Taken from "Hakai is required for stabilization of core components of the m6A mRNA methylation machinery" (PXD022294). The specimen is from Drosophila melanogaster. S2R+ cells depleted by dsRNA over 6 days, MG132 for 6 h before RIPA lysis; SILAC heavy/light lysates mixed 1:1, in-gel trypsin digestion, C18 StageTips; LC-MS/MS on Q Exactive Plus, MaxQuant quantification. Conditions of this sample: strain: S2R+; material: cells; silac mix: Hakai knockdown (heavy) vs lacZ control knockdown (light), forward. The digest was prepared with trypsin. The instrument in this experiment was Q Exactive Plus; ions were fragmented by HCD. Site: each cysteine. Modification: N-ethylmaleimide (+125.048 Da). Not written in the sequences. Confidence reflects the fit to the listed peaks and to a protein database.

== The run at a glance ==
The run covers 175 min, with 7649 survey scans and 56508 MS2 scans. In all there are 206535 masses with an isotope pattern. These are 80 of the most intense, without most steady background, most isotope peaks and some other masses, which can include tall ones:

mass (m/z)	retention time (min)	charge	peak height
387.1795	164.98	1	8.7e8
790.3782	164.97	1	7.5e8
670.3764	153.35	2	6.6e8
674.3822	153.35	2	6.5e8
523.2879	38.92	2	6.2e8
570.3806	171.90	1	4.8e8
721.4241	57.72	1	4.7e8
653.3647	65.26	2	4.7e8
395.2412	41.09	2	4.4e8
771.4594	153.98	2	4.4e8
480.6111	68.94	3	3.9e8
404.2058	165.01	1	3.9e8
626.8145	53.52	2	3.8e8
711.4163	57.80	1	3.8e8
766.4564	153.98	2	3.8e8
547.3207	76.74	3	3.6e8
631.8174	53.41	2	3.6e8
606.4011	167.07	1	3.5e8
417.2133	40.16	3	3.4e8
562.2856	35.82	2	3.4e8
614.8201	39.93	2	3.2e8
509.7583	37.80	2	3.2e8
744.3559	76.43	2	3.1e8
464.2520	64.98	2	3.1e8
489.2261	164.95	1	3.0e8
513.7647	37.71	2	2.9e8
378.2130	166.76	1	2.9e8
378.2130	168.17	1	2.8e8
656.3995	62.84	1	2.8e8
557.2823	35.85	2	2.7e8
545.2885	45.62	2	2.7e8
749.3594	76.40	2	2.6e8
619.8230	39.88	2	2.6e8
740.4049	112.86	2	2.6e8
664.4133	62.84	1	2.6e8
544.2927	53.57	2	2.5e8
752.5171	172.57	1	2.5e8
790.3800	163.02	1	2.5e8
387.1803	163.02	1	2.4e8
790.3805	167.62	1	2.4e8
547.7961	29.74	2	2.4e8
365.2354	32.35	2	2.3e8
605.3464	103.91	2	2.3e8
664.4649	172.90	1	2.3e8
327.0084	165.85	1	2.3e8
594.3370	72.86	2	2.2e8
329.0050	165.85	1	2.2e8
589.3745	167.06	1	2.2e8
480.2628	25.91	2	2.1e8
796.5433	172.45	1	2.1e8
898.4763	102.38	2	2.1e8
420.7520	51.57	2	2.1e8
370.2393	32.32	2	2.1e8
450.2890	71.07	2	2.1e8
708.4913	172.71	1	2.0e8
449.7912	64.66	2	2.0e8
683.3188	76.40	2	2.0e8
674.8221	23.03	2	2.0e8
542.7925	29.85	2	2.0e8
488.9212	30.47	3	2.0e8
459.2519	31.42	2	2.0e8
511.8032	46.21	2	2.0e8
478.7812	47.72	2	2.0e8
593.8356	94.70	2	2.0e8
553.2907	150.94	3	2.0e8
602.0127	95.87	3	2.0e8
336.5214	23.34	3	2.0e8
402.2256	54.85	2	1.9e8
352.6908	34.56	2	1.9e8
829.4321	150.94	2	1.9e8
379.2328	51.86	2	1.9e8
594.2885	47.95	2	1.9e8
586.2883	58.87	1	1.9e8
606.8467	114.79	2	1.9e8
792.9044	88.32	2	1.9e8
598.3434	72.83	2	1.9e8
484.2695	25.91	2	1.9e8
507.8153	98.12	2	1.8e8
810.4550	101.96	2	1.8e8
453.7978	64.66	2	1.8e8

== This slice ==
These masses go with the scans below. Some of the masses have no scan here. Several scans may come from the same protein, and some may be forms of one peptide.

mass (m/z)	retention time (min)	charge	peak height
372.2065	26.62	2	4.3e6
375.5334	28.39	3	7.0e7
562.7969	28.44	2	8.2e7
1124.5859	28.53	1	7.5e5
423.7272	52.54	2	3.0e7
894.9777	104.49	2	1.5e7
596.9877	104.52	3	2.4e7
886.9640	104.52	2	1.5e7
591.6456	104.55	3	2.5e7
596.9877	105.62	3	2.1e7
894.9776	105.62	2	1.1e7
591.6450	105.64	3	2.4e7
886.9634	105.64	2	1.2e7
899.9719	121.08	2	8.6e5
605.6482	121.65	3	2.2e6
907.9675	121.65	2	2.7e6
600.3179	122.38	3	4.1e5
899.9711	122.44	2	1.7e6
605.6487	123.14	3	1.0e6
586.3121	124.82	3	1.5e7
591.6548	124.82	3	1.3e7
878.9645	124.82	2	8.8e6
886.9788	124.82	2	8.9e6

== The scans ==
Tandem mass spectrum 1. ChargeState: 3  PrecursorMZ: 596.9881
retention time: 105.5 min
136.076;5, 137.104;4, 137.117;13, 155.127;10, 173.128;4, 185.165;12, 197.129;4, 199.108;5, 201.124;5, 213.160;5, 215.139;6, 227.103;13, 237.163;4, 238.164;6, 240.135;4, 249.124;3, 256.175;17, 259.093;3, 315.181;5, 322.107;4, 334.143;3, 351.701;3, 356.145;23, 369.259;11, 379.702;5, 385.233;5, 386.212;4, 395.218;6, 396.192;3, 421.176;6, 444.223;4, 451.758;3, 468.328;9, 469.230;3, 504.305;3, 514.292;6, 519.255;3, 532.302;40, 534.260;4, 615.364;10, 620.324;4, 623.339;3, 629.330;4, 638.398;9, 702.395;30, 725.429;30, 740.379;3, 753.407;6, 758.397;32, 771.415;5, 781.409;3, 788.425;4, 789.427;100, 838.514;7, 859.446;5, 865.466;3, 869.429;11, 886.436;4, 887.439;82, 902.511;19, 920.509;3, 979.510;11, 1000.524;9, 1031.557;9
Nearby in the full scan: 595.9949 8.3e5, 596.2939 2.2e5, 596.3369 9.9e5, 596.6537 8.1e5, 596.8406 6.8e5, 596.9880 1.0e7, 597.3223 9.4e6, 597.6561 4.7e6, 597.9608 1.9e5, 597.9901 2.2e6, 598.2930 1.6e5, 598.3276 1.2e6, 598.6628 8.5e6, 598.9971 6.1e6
Peak assignments: 137.12 = y1-H2O; 155.13 = y1; 173.13 = internal-IS-CO; 185.17 = internal-VL-CO; 197.13 = internal-LT-H2O; 199.11 = internal-PE-CO; 201.12 = internal-IS; 213.16 = internal-VL; 215.14 = internal-LT; 227.10 = internal-PE; 238.16 = b2; 249.12 = internal-TF; 256.18 = y2; 259.09 = internal-EE; 315.18 = b5 2+; 322.11 = internal-SSM[+15.9949]; 334.14 = internal-SM[+15.9949]V; 351.70 = y6 2+; 356.15 = internal-PEE; 369.26 = y3; 379.70 = b6 2+; 385.23 = b3; 386.21 = y7-H2O 2+; 395.22 = y7 2+; 396.19 = internal-TFF; 421.18 = internal-SSM[+15.9949]V; 444.22 = b7 2+; 451.76 = y8 2+; 468.33 = y4; 469.23 = internal-PEEI; 504.31 = a4; 514.29 = b4-H2O; 532.30 = b4; 615.36 = y5; 620.32 = y11-H2O 2+; 629.33 = y11 2+; 638.40 = y6-CH4SO; 702.40 = y6; 725.43 = y7-CH4SO; 740.38 = b6-H2O; 758.40 = b6; 771.42 = y7-H2O; 789.43 = y7; 838.51 = y8-CH4SO; 859.45 = a7; 869.43 = b7-H2O; 887.44 = b7; 902.51 = y8; 1000.52 = b8; 1031.56 = y9
Possible peptides: {"K[+8.0142]TFFPEEISSM[+15.9949]VLTK[+8.0142]": "99%"}

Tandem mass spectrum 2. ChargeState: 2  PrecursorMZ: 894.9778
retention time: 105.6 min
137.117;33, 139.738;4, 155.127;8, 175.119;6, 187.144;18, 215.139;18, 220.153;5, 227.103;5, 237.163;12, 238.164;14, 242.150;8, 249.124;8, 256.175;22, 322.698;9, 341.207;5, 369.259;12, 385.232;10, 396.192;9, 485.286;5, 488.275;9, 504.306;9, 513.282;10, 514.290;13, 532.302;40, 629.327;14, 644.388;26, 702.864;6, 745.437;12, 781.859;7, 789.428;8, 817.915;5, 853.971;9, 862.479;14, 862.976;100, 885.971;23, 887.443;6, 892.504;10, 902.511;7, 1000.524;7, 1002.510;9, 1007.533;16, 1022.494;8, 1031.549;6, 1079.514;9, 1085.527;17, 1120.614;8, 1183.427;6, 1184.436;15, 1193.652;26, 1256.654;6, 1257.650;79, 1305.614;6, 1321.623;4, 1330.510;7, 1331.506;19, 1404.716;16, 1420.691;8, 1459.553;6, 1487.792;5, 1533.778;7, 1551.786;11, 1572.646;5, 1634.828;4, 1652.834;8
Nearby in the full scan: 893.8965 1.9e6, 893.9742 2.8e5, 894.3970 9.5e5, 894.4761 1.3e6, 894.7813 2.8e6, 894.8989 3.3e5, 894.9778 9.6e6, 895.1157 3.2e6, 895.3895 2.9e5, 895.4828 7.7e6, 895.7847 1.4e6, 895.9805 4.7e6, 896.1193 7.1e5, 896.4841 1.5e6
Same neutral mass as scan 1, at another charge and at about the same time. Shared peaks include that scan's b8, y1, y2, y3, y7, y8, y9 and y11 2+.
Peak assignments: 137.12 = y1-H2O; 155.13 = y1; 220.15 = b2-H2O; 238.16 = b2; 256.18 = y2; 369.26 = y3; 385.23 = b3; 396.19 = internal-TFF; 504.31 = a4; 514.29 = b4-H2O; 532.30 = b4; 629.33 = y11 2+; 702.86 = y12 2+; 789.43 = y7; 817.92 = b14 2+; 862.98 = precursor-CH4SO 2+; 885.97 = precursor-H2O 2+; 887.44 = b7; 902.51 = y8; 1000.52 = b8; 1031.55 = y9; 1193.65 = y11-CH4SO; 1257.65 = y11; 1321.62 = b11; 1404.72 = y12; 1420.69 = b12; 1487.79 = y13-CH4SO; 1533.78 = b13; 1551.79 = y13; 1634.83 = b14; 1652.83 = y14
Possible peptides: {"K[+8.0142]TFFPEEISSM[+15.9949]VLTK[+8.0142]": "99%"}

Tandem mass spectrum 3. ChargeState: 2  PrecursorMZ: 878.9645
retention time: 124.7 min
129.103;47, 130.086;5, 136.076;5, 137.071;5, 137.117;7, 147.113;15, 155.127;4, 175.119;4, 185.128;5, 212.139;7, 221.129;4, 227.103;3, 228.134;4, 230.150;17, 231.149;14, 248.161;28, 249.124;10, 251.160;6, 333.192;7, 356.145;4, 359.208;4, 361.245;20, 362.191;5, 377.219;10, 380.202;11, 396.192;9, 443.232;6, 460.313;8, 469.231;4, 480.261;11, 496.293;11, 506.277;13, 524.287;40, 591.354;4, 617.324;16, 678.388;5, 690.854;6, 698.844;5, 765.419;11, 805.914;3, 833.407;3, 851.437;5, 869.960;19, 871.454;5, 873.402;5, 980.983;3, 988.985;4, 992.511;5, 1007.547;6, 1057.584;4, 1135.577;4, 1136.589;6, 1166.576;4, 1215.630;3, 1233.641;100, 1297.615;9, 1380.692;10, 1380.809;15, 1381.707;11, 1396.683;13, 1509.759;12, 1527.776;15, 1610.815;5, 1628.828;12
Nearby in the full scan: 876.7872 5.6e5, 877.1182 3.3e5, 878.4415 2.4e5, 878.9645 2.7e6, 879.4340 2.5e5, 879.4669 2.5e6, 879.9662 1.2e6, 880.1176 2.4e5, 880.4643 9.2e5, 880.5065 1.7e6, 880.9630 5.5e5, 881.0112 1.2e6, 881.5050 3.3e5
Peak assignments: 129.10 = y1-H2O; 130.09 = y1-NH3; 147.11 = y1; 212.14 = b2-H2O; 221.13 = internal-TF-CO; 227.10 = internal-PE; 230.15 = b2; 248.16 = y2; 249.12 = internal-TF; 356.15 = internal-PEE; 359.21 = b3-H2O; 361.25 = y3; 377.22 = b3; 396.19 = internal-TFF; 460.31 = y4; 469.23 = internal-PEEI; 496.29 = a4; 506.28 = b4-H2O; 524.29 = b4; 591.35 = y5; 617.32 = y11 2+; 678.39 = y6; 690.85 = y12 2+; 698.84 = b12 2+; 765.42 = y7; 805.91 = b14 2+; 869.96 = precursor-H2O 2+; 992.51 = b8; 1007.55 = y9; 1136.59 = y10; 1166.58 = b10; 1215.63 = y11-H2O; 1233.64 = y11; 1297.62 = b11; 1396.68 = b12; 1509.76 = b13; 1527.78 = y13; 1610.82 = b14; 1628.83 = y14
Possible peptides: {"KTFFPEEISSMVLTK": "99%"}

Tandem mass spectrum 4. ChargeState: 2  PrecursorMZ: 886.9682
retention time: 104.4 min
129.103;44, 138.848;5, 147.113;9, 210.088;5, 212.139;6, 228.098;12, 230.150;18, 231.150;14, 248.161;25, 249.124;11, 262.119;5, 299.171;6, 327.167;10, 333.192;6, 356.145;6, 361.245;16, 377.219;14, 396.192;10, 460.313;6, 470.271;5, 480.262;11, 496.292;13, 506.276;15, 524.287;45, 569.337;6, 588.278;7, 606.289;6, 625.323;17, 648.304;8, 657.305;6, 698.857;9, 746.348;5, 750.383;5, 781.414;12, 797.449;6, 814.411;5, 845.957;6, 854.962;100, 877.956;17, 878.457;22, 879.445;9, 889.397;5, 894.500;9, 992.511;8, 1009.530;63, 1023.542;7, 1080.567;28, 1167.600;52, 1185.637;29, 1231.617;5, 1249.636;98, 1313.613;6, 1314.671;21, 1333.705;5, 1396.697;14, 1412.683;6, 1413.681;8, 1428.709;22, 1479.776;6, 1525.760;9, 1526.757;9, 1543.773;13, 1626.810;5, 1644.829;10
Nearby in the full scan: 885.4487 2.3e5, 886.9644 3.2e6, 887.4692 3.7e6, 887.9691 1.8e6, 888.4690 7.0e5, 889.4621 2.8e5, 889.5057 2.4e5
Against scan 3, the neutral mass is about 16.01 Da heavier. The peaks in common include that scan's b2, b3, b4, b8, y1, y2, y3 and y4. Moved by the same mass: that scan's b11 to 1313.61, b12 to 1412.68, b13 to 1525.76, b14 to 1626.81, y7 to 781.41.
Peak assignments: 129.10 = y1-H2O; 147.11 = y1; 212.14 = b2-H2O; 230.15 = b2; 248.16 = y2; 249.12 = internal-TF; 356.15 = internal-PEE; 361.25 = y3; 377.22 = b3; 396.19 = internal-TFF; 460.31 = y4; 496.29 = a4; 506.28 = b4-H2O; 524.29 = b4; 625.32 = y11 2+; 648.30 = b11-H2O 2+; 657.31 = b11 2+; 698.86 = y12 2+; 750.38 = b6; 781.41 = y7; 854.96 = precursor-CH4SO 2+; 877.96 = precursor-H2O 2+; 878.46 = precursor-H2O 2+ 13C; 894.50 = y8; 992.51 = b8; 1023.54 = y9; 1185.64 = y11-CH4SO; 1231.62 = y11-H2O; 1249.64 = y11; 1313.61 = b11; 1396.70 = y12; 1412.68 = b12; 1413.68 = b12 13C; 1479.78 = y13-CH4SO; 1525.76 = b13; 1526.76 = y13-NH3; 1543.77 = y13; 1626.81 = b14; 1644.83 = y14
Possible peptides: {"KTFFPEEISSM[+15.9949]VLTK": "90%"}

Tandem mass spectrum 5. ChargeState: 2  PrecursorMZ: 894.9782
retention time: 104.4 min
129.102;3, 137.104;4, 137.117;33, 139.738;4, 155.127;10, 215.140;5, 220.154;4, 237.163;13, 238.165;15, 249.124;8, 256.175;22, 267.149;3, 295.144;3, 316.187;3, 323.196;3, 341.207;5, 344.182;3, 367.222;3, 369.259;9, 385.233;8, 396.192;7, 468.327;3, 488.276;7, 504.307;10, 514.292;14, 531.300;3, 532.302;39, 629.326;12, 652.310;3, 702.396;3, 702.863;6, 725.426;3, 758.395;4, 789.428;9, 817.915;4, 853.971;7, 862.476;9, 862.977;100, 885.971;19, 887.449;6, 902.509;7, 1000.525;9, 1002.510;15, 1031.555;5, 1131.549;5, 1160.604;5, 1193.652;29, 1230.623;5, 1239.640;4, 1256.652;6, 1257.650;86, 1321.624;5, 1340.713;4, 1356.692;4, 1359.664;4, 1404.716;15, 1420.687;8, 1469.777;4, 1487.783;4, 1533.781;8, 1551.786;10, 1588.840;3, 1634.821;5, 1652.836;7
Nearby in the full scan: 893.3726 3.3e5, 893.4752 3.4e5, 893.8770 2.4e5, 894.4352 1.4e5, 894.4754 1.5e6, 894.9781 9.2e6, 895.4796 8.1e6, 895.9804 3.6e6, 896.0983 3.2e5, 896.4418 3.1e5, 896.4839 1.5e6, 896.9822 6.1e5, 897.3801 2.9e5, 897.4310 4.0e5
The same neutral mass as scan 1, in a different charge state. Shared peaks include that scan's y2, y3, y4, y6, y7, y8, y9 and y11 2+.
Peak assignments: 137.12 = y1-H2O; 155.13 = y1; 215.14 = internal-LT; 220.15 = b2-H2O; 238.17 = b2; 249.12 = internal-TF; 256.18 = y2; 267.15 = internal-FF-CO; 295.14 = internal-FF; 367.22 = b3-H2O; 369.26 = y3; 385.23 = b3; 396.19 = internal-TFF; 468.33 = y4; 504.31 = a4; 514.29 = b4-H2O; 532.30 = b4; 629.33 = y11 2+; 652.31 = b11-H2O 2+; 702.40 = y6; 702.86 = y12 2+; 725.43 = y7-CH4SO; 758.40 = b6; 789.43 = y7; 817.92 = b14 2+; 862.98 = precursor-CH4SO 2+; 885.97 = precursor-H2O 2+; 902.51 = y8; 1000.53 = b8; 1031.56 = y9; 1160.60 = y10; 1193.65 = y11-CH4SO; 1239.64 = y11-H2O; 1257.65 = y11; 1321.62 = b11; 1340.71 = y12-CH4SO; 1356.69 = b12-CH4SO; 1404.72 = y12; 1420.69 = b12; 1469.78 = b13-CH4SO; 1487.78 = y13-CH4SO; 1533.78 = b13; 1551.79 = y13; 1588.84 = y14-CH4SO; 1634.82 = b14; 1652.84 = y14
Possible peptides: {"K[+8.0142]TFFPEEISSM[+15.9949]VLTK[+8.0142]": "99%"}

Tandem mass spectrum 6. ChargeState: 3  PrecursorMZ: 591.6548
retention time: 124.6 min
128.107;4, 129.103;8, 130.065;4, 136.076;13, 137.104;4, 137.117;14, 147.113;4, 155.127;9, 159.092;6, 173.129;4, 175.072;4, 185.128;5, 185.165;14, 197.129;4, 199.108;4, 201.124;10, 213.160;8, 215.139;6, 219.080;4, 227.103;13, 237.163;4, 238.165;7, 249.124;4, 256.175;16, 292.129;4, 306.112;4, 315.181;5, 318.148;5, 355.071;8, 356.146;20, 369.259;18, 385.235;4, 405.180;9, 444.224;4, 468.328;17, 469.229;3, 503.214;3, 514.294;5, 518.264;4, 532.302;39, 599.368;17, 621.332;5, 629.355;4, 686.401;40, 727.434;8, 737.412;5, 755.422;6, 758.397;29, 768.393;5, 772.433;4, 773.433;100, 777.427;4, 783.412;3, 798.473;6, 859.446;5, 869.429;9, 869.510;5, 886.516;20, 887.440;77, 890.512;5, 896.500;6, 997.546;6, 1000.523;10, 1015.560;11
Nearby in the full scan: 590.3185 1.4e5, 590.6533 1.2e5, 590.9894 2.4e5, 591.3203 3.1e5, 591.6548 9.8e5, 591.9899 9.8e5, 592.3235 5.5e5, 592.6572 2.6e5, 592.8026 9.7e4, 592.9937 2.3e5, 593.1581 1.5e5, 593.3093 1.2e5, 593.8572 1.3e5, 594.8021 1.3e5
Against scan 2, this peptide measures about 16.00 Da lighter. Recurring here: that scan's b2, b3, b4, b7, b8, y1, y2 and y3. Shifted by that mass, divided by the ion's charge: that scan's y7 to 773.43, y8 to 886.52, y9 to 1015.56, y11 2+ to 621.33.
Peak assignments: 137.12 = y1-H2O; 155.13 = y1; 173.13 = internal-IS-CO; 175.07 = internal-SS; 185.17 = internal-VL-CO; 197.13 = internal-LT-H2O; 199.11 = internal-PE-CO; 201.12 = internal-IS; 213.16 = internal-VL; 215.14 = internal-LT; 219.08 = internal-SM; 227.10 = internal-PE; 238.17 = b2; 249.12 = internal-TF; 256.18 = y2; 306.11 = internal-SSM; 315.18 = b5 2+; 318.15 = internal-SMV; 356.15 = internal-PEE; 369.26 = y3; 385.24 = b3; 405.18 = internal-SSMV; 444.22 = b7 2+; 468.33 = y4; 469.23 = internal-PEEI; 503.21 = internal-FPEE; 514.29 = b4-H2O; 532.30 = b4; 599.37 = y5; 621.33 = y11 2+; 629.36 = b5; 686.40 = y6; 755.42 = y7-H2O; 758.40 = b6; 768.39 = y13 2+; 773.43 = y7; 859.45 = a7; 869.43 = b7-H2O; 886.52 = y8; 887.44 = b7; 997.55 = y9-H2O; 1000.52 = b8; 1015.56 = y9
Possible peptides: {"K[+8.0142]TFFPEEISSMVLTK[+8.0142]": "99%"}

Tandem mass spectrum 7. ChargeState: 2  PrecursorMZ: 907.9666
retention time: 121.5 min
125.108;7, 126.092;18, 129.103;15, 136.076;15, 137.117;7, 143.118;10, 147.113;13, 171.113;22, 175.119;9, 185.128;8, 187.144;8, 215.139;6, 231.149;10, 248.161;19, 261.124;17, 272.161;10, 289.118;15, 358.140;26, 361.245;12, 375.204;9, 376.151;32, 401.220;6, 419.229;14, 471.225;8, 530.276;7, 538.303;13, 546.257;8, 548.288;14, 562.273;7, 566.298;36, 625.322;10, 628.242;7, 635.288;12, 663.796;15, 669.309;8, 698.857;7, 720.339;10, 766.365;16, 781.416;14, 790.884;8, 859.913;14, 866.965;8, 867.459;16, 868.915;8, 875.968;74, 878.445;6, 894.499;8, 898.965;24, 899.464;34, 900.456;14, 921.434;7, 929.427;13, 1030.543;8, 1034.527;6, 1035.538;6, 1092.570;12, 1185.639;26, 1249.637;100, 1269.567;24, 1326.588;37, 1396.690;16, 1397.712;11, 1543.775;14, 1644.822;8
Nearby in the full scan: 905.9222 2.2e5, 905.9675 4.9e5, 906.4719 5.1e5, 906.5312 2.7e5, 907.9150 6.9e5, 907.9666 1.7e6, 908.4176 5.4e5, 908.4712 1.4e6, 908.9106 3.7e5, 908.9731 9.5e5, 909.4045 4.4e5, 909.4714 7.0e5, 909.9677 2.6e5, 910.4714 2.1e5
Against scan 4, this peptide measures about 42.00 Da heavier. Recurring here: that scan's y3, y7, y8, y11, y11 2+, y12 2+, y13 and y14. Moved by the same mass: that scan's b4 to 566.30, b8 to 1034.53.
Peak assignments: 129.10 = y1-H2O; 143.12 = a1; 147.11 = y1; 171.11 = b1; 187.14 = internal-LT-CO; 215.14 = internal-LT; 248.16 = y2; 272.16 = b2; 361.25 = y3; 401.22 = b3-H2O; 419.23 = b3; 538.30 = a4; 548.29 = b4-H2O; 566.30 = b4; 625.32 = y11 2+; 669.31 = b11-H2O 2+; 698.86 = y12 2+; 781.42 = y7; 875.97 = precursor-CH4SO 2+; 894.50 = y8; 898.97 = precursor-H2O 2+; 899.46 = precursor-H2O 2+ 13C; 921.43 = b7; 1034.53 = b8; 1035.54 = b8 13C; 1185.64 = y11-CH4SO; 1249.64 = y11; 1543.78 = y13; 1644.82 = y14
Possible peptides: {"[+42.0106]-KTFFPEEISSM[+15.9949]VLTK": "90%"}

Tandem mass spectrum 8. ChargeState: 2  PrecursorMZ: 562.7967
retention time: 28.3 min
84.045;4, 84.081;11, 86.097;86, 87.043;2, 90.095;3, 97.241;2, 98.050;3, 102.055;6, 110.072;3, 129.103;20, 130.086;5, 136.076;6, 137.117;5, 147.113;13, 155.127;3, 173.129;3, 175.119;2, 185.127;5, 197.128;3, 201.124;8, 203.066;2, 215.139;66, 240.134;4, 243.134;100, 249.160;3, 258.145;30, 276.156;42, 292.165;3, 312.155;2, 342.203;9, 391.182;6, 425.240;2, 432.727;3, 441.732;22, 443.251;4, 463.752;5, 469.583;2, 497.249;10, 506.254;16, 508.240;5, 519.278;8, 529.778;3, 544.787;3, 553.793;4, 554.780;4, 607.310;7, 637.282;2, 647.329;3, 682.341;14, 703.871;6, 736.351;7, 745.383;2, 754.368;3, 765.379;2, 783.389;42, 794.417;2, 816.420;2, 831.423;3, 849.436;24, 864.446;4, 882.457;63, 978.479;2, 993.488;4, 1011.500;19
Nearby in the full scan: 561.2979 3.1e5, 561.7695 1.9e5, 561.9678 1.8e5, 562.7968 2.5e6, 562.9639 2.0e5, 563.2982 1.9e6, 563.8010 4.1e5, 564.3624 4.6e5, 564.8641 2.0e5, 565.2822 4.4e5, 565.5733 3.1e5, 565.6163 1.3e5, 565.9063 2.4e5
Peak assignments: 84.05 = imm(E-H2O); 84.08 = imm(K-NH3); 86.10 = imm(L/I); 102.06 = imm(E); 129.10 = y1-H2O; 130.09 = y1-NH3; 136.08 = imm(Y); 147.11 = y1; 173.13 = internal-VT-CO; 201.12 = internal-VT; 215.14 = a2; 243.13 = b2; 258.15 = y2-H2O; 276.16 = y2; 292.17 = internal-YK; 342.20 = b3; 391.18 = y3; 425.24 = b4-H2O; 432.73 = y7-H2O 2+; 441.73 = y7 2+; 443.25 = b4; 497.25 = y8-H2O 2+; 506.25 = y8 2+; 508.24 = internal-TYKD; 519.28 = y4; 553.79 = precursor-H2O 2+; 682.34 = y5; 765.38 = y6-H2O; 783.39 = y6; 831.42 = b7-H2O; 849.44 = b7; 864.45 = y7-H2O; 882.46 = y7; 978.48 = b8; 993.49 = y8-H2O; 1011.50 = y8
Possible peptides: {"IEVTYKDEK": "99%"}

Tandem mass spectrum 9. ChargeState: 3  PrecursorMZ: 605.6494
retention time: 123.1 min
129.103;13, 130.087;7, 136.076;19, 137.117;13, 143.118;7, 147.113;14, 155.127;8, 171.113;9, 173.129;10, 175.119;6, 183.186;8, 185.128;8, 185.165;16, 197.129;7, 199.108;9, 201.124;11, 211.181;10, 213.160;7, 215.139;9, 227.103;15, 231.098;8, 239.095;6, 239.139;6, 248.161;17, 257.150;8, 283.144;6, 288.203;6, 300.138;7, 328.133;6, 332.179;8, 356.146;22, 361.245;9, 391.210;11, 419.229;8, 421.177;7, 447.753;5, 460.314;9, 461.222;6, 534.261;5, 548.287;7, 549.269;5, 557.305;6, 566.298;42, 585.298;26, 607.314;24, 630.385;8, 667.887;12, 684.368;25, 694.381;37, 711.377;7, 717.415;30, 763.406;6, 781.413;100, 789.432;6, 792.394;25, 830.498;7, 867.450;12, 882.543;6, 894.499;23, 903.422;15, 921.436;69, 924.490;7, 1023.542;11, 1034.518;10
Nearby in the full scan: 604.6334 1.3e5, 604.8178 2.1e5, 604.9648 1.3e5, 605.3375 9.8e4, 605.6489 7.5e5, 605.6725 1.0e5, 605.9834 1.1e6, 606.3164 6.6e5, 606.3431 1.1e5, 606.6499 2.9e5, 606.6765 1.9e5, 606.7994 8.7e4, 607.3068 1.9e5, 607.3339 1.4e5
Same neutral mass as scan 7, in a different charge state, but 2 min later. Shared peaks include that scan's b4, b7, b8, y1, y2, y3, y7 and y8.
Peak assignments: 129.10 = y1-H2O; 130.09 = y1-NH3; 143.12 = a1; 147.11 = y1; 171.11 = b1; 173.13 = internal-IS-CO; 185.17 = internal-VL-CO; 197.13 = internal-LT-H2O; 199.11 = internal-PE-CO; 201.12 = internal-IS; 213.16 = internal-VL; 215.14 = internal-LT; 227.10 = internal-PE; 248.16 = y2; 332.18 = b5 2+; 356.15 = internal-PEE; 361.25 = y3; 391.21 = y7 2+; 419.23 = b3; 421.18 = internal-SSM[+15.9949]V; 447.75 = y8 2+; 460.31 = y4; 461.22 = b7 2+; 548.29 = b4-H2O; 549.27 = b4-NH3; 566.30 = b4; 630.39 = y6-CH4SO; 694.38 = y6; 717.42 = y7-CH4SO; 763.41 = y7-H2O; 781.41 = y7; 792.39 = b6; 830.50 = y8-CH4SO; 894.50 = y8; 903.42 = b7-H2O; 921.44 = b7; 1023.54 = y9; 1034.52 = b8
Possible peptides: {"[+42.0106]-KTFFPEEISSM[+15.9949]VLTK": "85%", "something else": "15%"}

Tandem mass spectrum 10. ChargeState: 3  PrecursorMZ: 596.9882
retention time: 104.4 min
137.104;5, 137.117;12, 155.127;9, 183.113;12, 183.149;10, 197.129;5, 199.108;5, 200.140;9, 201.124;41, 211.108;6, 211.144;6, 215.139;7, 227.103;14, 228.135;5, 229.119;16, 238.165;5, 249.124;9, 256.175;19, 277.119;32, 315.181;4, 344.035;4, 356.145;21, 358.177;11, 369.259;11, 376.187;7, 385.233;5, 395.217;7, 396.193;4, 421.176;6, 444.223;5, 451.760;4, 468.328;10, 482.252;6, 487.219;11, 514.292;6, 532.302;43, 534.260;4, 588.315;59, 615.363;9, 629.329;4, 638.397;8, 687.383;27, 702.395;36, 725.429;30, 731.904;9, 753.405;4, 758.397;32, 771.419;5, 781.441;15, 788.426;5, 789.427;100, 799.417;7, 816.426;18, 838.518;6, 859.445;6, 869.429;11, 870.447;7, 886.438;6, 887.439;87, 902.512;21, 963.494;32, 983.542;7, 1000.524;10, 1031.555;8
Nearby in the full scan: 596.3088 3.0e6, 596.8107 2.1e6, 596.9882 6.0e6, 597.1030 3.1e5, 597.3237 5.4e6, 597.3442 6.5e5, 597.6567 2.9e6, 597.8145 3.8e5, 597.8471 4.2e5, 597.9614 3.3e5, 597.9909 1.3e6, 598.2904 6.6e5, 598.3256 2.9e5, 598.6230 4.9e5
Same precursor as scan 1. Recurring here: that scan's y5, y6, y7, y7 2+, y8, y8 2+, y9 and y11 2+.
Peak assignments: 137.12 = y1-H2O; 155.13 = y1; 183.11 = internal-IS-H2O; 197.13 = internal-LT-H2O; 199.11 = internal-PE-CO; 201.12 = internal-IS; 215.14 = internal-LT; 227.10 = internal-PE; 238.17 = b2; 249.12 = internal-TF; 256.18 = y2; 315.18 = b5 2+; 356.15 = internal-PEE; 369.26 = y3; 385.23 = b3; 395.22 = y7 2+; 396.19 = internal-TFF; 421.18 = internal-SSM[+15.9949]V; 444.22 = b7 2+; 451.76 = y8 2+; 468.33 = y4; 514.29 = b4-H2O; 532.30 = b4; 615.36 = y5; 629.33 = y11 2+; 638.40 = y6-CH4SO; 702.40 = y6; 725.43 = y7-CH4SO; 758.40 = b6; 771.42 = y7-H2O; 789.43 = y7; 838.52 = y8-CH4SO; 859.45 = a7; 869.43 = b7-H2O; 887.44 = b7; 902.51 = y8; 1000.52 = b8; 1031.56 = y9
Possible peptides: {"K[+8.0142]TFFPEEISSM[+15.9949]VLTK[+8.0142]": "99%"}

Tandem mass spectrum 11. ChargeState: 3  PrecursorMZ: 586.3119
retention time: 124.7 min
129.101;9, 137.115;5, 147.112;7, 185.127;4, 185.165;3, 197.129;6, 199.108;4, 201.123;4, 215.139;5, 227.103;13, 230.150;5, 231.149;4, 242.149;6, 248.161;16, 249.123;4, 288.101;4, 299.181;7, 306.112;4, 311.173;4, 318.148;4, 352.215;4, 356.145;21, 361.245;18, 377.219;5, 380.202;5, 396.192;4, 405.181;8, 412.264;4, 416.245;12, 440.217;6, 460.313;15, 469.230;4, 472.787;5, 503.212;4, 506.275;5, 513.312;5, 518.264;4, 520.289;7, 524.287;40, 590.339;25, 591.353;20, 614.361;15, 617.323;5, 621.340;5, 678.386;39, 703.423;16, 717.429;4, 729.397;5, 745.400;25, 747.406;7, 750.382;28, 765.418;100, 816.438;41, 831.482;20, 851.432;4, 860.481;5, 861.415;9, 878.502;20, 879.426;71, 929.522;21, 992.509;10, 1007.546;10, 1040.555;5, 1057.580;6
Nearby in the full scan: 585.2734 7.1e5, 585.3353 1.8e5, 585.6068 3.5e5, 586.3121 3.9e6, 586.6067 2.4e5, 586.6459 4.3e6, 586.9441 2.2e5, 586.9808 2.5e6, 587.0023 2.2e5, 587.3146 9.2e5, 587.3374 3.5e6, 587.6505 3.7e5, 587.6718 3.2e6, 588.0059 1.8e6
The same neutral mass as scan 3, in a different charge state and at about the same time. Shared peaks include scan 3's y2, y3, y4, y5, y6, y7, y9 and y11 2+.
Peak assignments: 129.10 = y1-H2O; 147.11 = y1; 197.13 = internal-LT-H2O; 199.11 = internal-PE-CO; 201.12 = internal-IS; 215.14 = internal-LT; 227.10 = internal-PE; 230.15 = b2; 248.16 = y2; 249.12 = internal-TF; 288.10 = internal-SSM-H2O; 306.11 = internal-SSM; 311.17 = b5 2+; 318.15 = internal-SMV; 356.15 = internal-PEE; 361.25 = y3; 377.22 = b3; 396.19 = internal-TFF; 405.18 = internal-SSMV; 440.22 = b7 2+; 460.31 = y4; 469.23 = internal-PEEI; 503.21 = internal-FPEE; 506.28 = b4-H2O; 524.29 = b4; 591.35 = y5; 617.32 = y11 2+; 621.34 = b5; 678.39 = y6; 747.41 = y7-H2O; 750.38 = b6; 765.42 = y7; 851.43 = a7; 861.42 = b7-H2O; 878.50 = y8; 879.43 = b7; 992.51 = b8; 1007.55 = y9
Possible peptides: {"KTFFPEEISSMVLTK": "99%"}

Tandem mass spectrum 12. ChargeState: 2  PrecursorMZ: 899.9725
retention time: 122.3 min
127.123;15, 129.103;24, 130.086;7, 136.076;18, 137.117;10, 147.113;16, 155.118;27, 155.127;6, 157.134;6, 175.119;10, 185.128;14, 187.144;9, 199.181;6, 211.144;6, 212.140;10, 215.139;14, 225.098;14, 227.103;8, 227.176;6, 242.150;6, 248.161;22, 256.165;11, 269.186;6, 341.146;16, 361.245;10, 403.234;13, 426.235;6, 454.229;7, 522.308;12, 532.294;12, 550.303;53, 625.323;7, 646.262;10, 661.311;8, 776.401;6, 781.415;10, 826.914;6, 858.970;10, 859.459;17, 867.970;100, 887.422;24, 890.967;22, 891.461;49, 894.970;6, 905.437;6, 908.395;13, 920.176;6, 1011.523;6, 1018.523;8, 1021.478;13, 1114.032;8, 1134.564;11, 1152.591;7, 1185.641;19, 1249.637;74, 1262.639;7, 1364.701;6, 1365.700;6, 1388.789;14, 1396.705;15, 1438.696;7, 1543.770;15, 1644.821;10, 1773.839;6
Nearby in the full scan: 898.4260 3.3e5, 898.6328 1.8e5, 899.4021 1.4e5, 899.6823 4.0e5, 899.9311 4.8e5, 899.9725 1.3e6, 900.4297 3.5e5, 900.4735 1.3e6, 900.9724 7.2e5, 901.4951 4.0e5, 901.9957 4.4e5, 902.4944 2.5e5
Against scan 4, the neutral mass is about 26.01 Da heavier. Shared peaks include that scan's y2, y3, y7, y11, y11 2+, y12, y13 and y14. Moved by the same mass: that scan's b2 to 256.17, b3 to 403.23, b4 to 550.30, b6 to 776.40, b8 to 1018.52.
Peak assignments: 127.12 = a1; 129.10 = y1-H2O; 130.09 = y1-NH3; 147.11 = y1; 155.12 = b1; 187.14 = internal-LT-CO; 215.14 = internal-LT; 227.10 = internal-PE; 248.16 = y2; 256.17 = b2; 361.25 = y3; 403.23 = b3; 522.31 = a4; 532.29 = b4-H2O; 550.30 = b4; 625.32 = y11 2+; 661.31 = b11-H2O 2+; 776.40 = b6; 781.42 = y7; 826.91 = b14 2+; 867.97 = precursor-CH4SO 2+; 887.42 = b7-H2O; 890.97 = precursor-H2O 2+; 891.46 = precursor-NH3 2+; 905.44 = b7; 1018.52 = b8; 1134.56 = y10-H2O; 1152.59 = y10; 1185.64 = y11-CH4SO; 1249.64 = y11; 1396.71 = y12; 1438.70 = b12; 1543.77 = y13; 1644.82 = y14
Possible peptides: {"[+26.0157]-KTFFPEEISSM[+15.9949]VLTK": "90%"}

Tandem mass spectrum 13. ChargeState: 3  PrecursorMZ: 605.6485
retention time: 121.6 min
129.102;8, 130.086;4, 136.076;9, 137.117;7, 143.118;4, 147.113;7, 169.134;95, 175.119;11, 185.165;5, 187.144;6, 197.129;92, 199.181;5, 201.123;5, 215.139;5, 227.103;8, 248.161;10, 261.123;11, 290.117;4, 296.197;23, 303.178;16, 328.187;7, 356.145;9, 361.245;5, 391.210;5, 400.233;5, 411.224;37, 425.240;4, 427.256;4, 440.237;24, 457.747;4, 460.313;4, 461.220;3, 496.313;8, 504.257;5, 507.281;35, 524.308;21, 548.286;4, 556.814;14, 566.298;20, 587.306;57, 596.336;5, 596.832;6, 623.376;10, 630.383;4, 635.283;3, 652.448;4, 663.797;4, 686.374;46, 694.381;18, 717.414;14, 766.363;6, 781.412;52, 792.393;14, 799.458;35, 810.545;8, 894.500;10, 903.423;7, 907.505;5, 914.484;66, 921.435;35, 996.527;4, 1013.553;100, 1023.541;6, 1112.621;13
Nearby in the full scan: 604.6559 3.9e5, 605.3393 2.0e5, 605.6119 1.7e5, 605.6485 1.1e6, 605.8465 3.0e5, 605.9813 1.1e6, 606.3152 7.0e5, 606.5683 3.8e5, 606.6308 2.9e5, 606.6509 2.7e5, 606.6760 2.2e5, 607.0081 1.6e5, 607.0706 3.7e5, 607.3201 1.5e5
Same precursor as scan 9, but 2 min earlier. The peaks in common include scan 9's y2, y3, y4, y6, y7, y7 2+, y8 and y9.
Peak assignments: 129.10 = y1-H2O; 130.09 = y1-NH3; 143.12 = a1; 147.11 = y1; 248.16 = y2; 361.25 = y3; 391.21 = y7 2+; 460.31 = y4; 461.22 = b7 2+; 548.29 = b4-H2O; 566.30 = b4; 630.38 = y6-CH4SO; 694.38 = y6; 717.41 = y7-CH4SO; 781.41 = y7; 792.39 = b6; 894.50 = y8; 903.42 = b7-H2O; 921.44 = b7; 1023.54 = y9
Possible peptides: {"[+42.0106]-KTFFPEEISSM[+15.9949]VLTK": "60%", "something else": "40%"}

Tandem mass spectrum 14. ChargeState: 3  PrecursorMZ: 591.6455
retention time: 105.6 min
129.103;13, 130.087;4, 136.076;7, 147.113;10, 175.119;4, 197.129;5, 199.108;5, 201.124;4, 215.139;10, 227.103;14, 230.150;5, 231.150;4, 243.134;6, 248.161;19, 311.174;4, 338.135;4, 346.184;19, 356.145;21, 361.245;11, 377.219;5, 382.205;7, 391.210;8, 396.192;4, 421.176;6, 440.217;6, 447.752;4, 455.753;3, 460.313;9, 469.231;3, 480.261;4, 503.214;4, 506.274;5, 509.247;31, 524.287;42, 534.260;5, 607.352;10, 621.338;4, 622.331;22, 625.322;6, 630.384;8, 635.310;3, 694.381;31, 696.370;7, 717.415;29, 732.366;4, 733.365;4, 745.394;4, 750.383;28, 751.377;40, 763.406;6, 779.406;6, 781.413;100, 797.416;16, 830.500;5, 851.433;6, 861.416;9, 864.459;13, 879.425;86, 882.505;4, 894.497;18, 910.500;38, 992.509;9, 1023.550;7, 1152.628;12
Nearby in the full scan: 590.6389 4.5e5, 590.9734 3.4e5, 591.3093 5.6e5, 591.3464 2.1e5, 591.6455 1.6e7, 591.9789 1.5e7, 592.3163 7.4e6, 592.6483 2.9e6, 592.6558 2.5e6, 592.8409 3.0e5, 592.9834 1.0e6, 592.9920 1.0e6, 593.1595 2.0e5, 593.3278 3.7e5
The same neutral mass as scan 4, at another charge. Recurring here: scan 4's b8, y1, y2, y3, y4, y7, y8 and y11 2+.
Peak assignments: 129.10 = y1-H2O; 130.09 = y1-NH3; 147.11 = y1; 197.13 = internal-LT-H2O; 199.11 = internal-PE-CO; 201.12 = internal-IS; 215.14 = internal-LT; 227.10 = internal-PE; 230.15 = b2; 243.13 = internal-EI; 248.16 = y2; 311.17 = b5 2+; 338.14 = internal-PEE-H2O; 356.15 = internal-PEE; 361.25 = y3; 377.22 = b3; 382.21 = y7-H2O 2+; 391.21 = y7 2+; 396.19 = internal-TFF; 421.18 = internal-SSM[+15.9949]V; 440.22 = b7 2+; 447.75 = y8 2+; 460.31 = y4; 469.23 = internal-PEEI; 503.21 = internal-FPEE; 506.27 = b4-H2O; 524.29 = b4; 607.35 = y5; 621.34 = b5; 625.32 = y11 2+; 630.38 = y6-CH4SO; 694.38 = y6; 717.42 = y7-CH4SO; 732.37 = b6-H2O; 750.38 = b6; 763.41 = y7-H2O; 781.41 = y7; 830.50 = y8-CH4SO; 851.43 = a7; 861.42 = b7-H2O; 879.43 = b7; 894.50 = y8; 992.51 = b8
Possible peptides: {"KTFFPEEISSM[+15.9949]VLTK": "99%"}
Likely interfering peptide: LVRPDDTLIELYGNR (3+, m/z 591.99): 175.12 = y1; 346.18 = y3; 509.25 = y4; 622.33 = y5; 696.37 = b6; 751.38 = y6; 797.42 = b7; 864.46 = y7; 910.50 = b8; 1152.63 = b10

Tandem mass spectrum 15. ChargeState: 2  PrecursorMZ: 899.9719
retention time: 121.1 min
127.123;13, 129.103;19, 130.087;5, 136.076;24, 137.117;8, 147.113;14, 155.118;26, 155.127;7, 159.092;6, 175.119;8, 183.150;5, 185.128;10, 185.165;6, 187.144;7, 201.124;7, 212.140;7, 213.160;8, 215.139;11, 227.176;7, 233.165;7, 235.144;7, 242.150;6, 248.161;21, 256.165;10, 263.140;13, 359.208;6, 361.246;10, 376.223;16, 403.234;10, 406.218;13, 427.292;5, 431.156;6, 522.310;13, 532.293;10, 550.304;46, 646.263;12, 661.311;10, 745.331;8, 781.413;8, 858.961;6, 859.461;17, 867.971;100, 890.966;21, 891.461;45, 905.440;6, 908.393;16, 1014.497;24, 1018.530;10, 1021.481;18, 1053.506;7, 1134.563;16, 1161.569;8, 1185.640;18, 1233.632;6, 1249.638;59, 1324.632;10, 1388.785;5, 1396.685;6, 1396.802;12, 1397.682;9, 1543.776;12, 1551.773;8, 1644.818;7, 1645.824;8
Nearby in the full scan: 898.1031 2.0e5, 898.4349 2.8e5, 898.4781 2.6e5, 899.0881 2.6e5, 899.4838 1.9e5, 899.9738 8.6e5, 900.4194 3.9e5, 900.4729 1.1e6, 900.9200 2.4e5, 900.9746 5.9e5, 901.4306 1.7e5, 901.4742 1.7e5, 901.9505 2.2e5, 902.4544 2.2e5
Same precursor as scan 12. Recurring here: that scan's b8, y1, y2, y3, y7, y11, y13 and y14.
Peak assignments: 127.12 = a1; 129.10 = y1-H2O; 130.09 = y1-NH3; 147.11 = y1; 155.12 = b1; 185.17 = internal-VL-CO; 187.14 = internal-LT-CO; 201.12 = internal-IS; 213.16 = internal-VL; 215.14 = internal-LT; 248.16 = y2; 256.17 = b2; 361.25 = y3; 403.23 = b3; 522.31 = a4; 532.29 = b4-H2O; 550.30 = b4; 661.31 = b11-H2O 2+; 781.41 = y7; 867.97 = precursor-CH4SO 2+; 890.97 = precursor-H2O 2+; 891.46 = precursor-NH3 2+; 905.44 = b7; 1018.53 = b8; 1134.56 = y10-H2O; 1185.64 = y11-CH4SO; 1249.64 = y11; 1543.78 = y13; 1551.77 = b13; 1644.82 = y14; 1645.82 = y14 13C
Possible peptides: {"[+26.0157]-KTFFPEEISSM[+15.9949]VLTK": "90%"}

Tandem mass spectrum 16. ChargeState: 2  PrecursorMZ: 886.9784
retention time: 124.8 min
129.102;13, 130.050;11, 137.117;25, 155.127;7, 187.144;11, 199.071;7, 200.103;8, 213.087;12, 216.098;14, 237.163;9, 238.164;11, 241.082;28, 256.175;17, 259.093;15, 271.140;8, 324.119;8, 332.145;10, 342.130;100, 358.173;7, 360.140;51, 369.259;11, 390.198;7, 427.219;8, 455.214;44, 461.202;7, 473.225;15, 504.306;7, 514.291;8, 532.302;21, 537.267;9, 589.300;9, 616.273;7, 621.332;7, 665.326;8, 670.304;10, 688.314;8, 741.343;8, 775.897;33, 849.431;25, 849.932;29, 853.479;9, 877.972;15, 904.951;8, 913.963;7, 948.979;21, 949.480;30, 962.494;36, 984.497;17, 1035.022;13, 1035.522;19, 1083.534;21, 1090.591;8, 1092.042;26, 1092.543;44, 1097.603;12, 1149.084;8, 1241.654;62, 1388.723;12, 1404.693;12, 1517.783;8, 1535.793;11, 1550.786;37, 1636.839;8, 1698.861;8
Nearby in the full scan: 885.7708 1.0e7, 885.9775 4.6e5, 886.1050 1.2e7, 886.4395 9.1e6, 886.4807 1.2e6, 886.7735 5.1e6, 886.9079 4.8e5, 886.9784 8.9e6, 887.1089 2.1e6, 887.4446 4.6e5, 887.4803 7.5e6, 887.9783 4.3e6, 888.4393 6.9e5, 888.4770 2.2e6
The same neutral mass as scan 6, at another charge and at about the same time. The peaks in common include scan 6's b2, b4, y1, y2, y3 and y11 2+.
Peak assignments: 137.12 = y1-H2O; 155.13 = y1; 238.16 = b2; 256.18 = y2; 369.26 = y3; 504.31 = a4; 514.29 = b4-H2O; 532.30 = b4; 621.33 = y11 2+; 877.97 = precursor-H2O 2+; 1241.65 = y11; 1388.72 = y12; 1404.69 = b12; 1517.78 = b13; 1535.79 = y13; 1636.84 = y14
Possible peptides: {"K[+8.0142]TFFPEEISSMVLTK[+8.0142]": "99%"}

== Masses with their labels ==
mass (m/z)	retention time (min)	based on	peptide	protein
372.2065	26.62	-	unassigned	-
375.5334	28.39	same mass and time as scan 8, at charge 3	IEVTYKDEK	Hsc70-4
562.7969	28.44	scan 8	IEVTYKDEK	Hsc70-4
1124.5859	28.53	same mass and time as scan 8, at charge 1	IEVTYKDEK	Hsc70-4
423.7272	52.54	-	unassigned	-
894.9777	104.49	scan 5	K[+8.0142]TFFPEEISSM[+15.9949]VLTK[+8.0142]	Hsc70-4
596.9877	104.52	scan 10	K[+8.0142]TFFPEEISSM[+15.9949]VLTK[+8.0142]	Hsc70-4
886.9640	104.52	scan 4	KTFFPEEISSM[+15.9949]VLTK	Hsc70-4
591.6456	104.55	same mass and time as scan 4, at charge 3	KTFFPEEISSM[+15.9949]VLTK	Hsc70-4
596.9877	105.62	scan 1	K[+8.0142]TFFPEEISSM[+15.9949]VLTK[+8.0142]	Hsc70-4
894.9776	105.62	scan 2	K[+8.0142]TFFPEEISSM[+15.9949]VLTK[+8.0142]	Hsc70-4
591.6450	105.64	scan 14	KTFFPEEISSM[+15.9949]VLTK	Hsc70-4
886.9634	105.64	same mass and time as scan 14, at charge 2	KTFFPEEISSM[+15.9949]VLTK	Hsc70-4
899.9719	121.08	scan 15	[+26.0157]-KTFFPEEISSM[+15.9949]VLTK	Hsc70-4
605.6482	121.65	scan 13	[+42.0106]-KTFFPEEISSM[+15.9949]VLTK (uncertain)	Hsc70-4, if the peptide is right
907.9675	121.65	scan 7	[+42.0106]-KTFFPEEISSM[+15.9949]VLTK	Hsc70-4
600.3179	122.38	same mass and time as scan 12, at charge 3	[+26.0157]-KTFFPEEISSM[+15.9949]VLTK	Hsc70-4
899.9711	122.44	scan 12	[+26.0157]-KTFFPEEISSM[+15.9949]VLTK	Hsc70-4
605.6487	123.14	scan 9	[+42.0106]-KTFFPEEISSM[+15.9949]VLTK	Hsc70-4
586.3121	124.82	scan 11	KTFFPEEISSMVLTK	Hsc70-4
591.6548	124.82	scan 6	K[+8.0142]TFFPEEISSMVLTK[+8.0142]	Hsc70-4
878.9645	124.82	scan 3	KTFFPEEISSMVLTK	Hsc70-4
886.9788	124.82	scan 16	K[+8.0142]TFFPEEISSMVLTK[+8.0142]	Hsc70-4

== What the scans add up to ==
- Scans 1, 2, 3, 4, 5, 6, 7, 8, 9, 10, 11, 12, 14, 15 and 16: 2 peptides of Heat shock 70 kDa protein cognate 4 (Hsc70-4, P11147). These scans cover residues 103-126 of its 651 residues. Scan 13 may belong here too.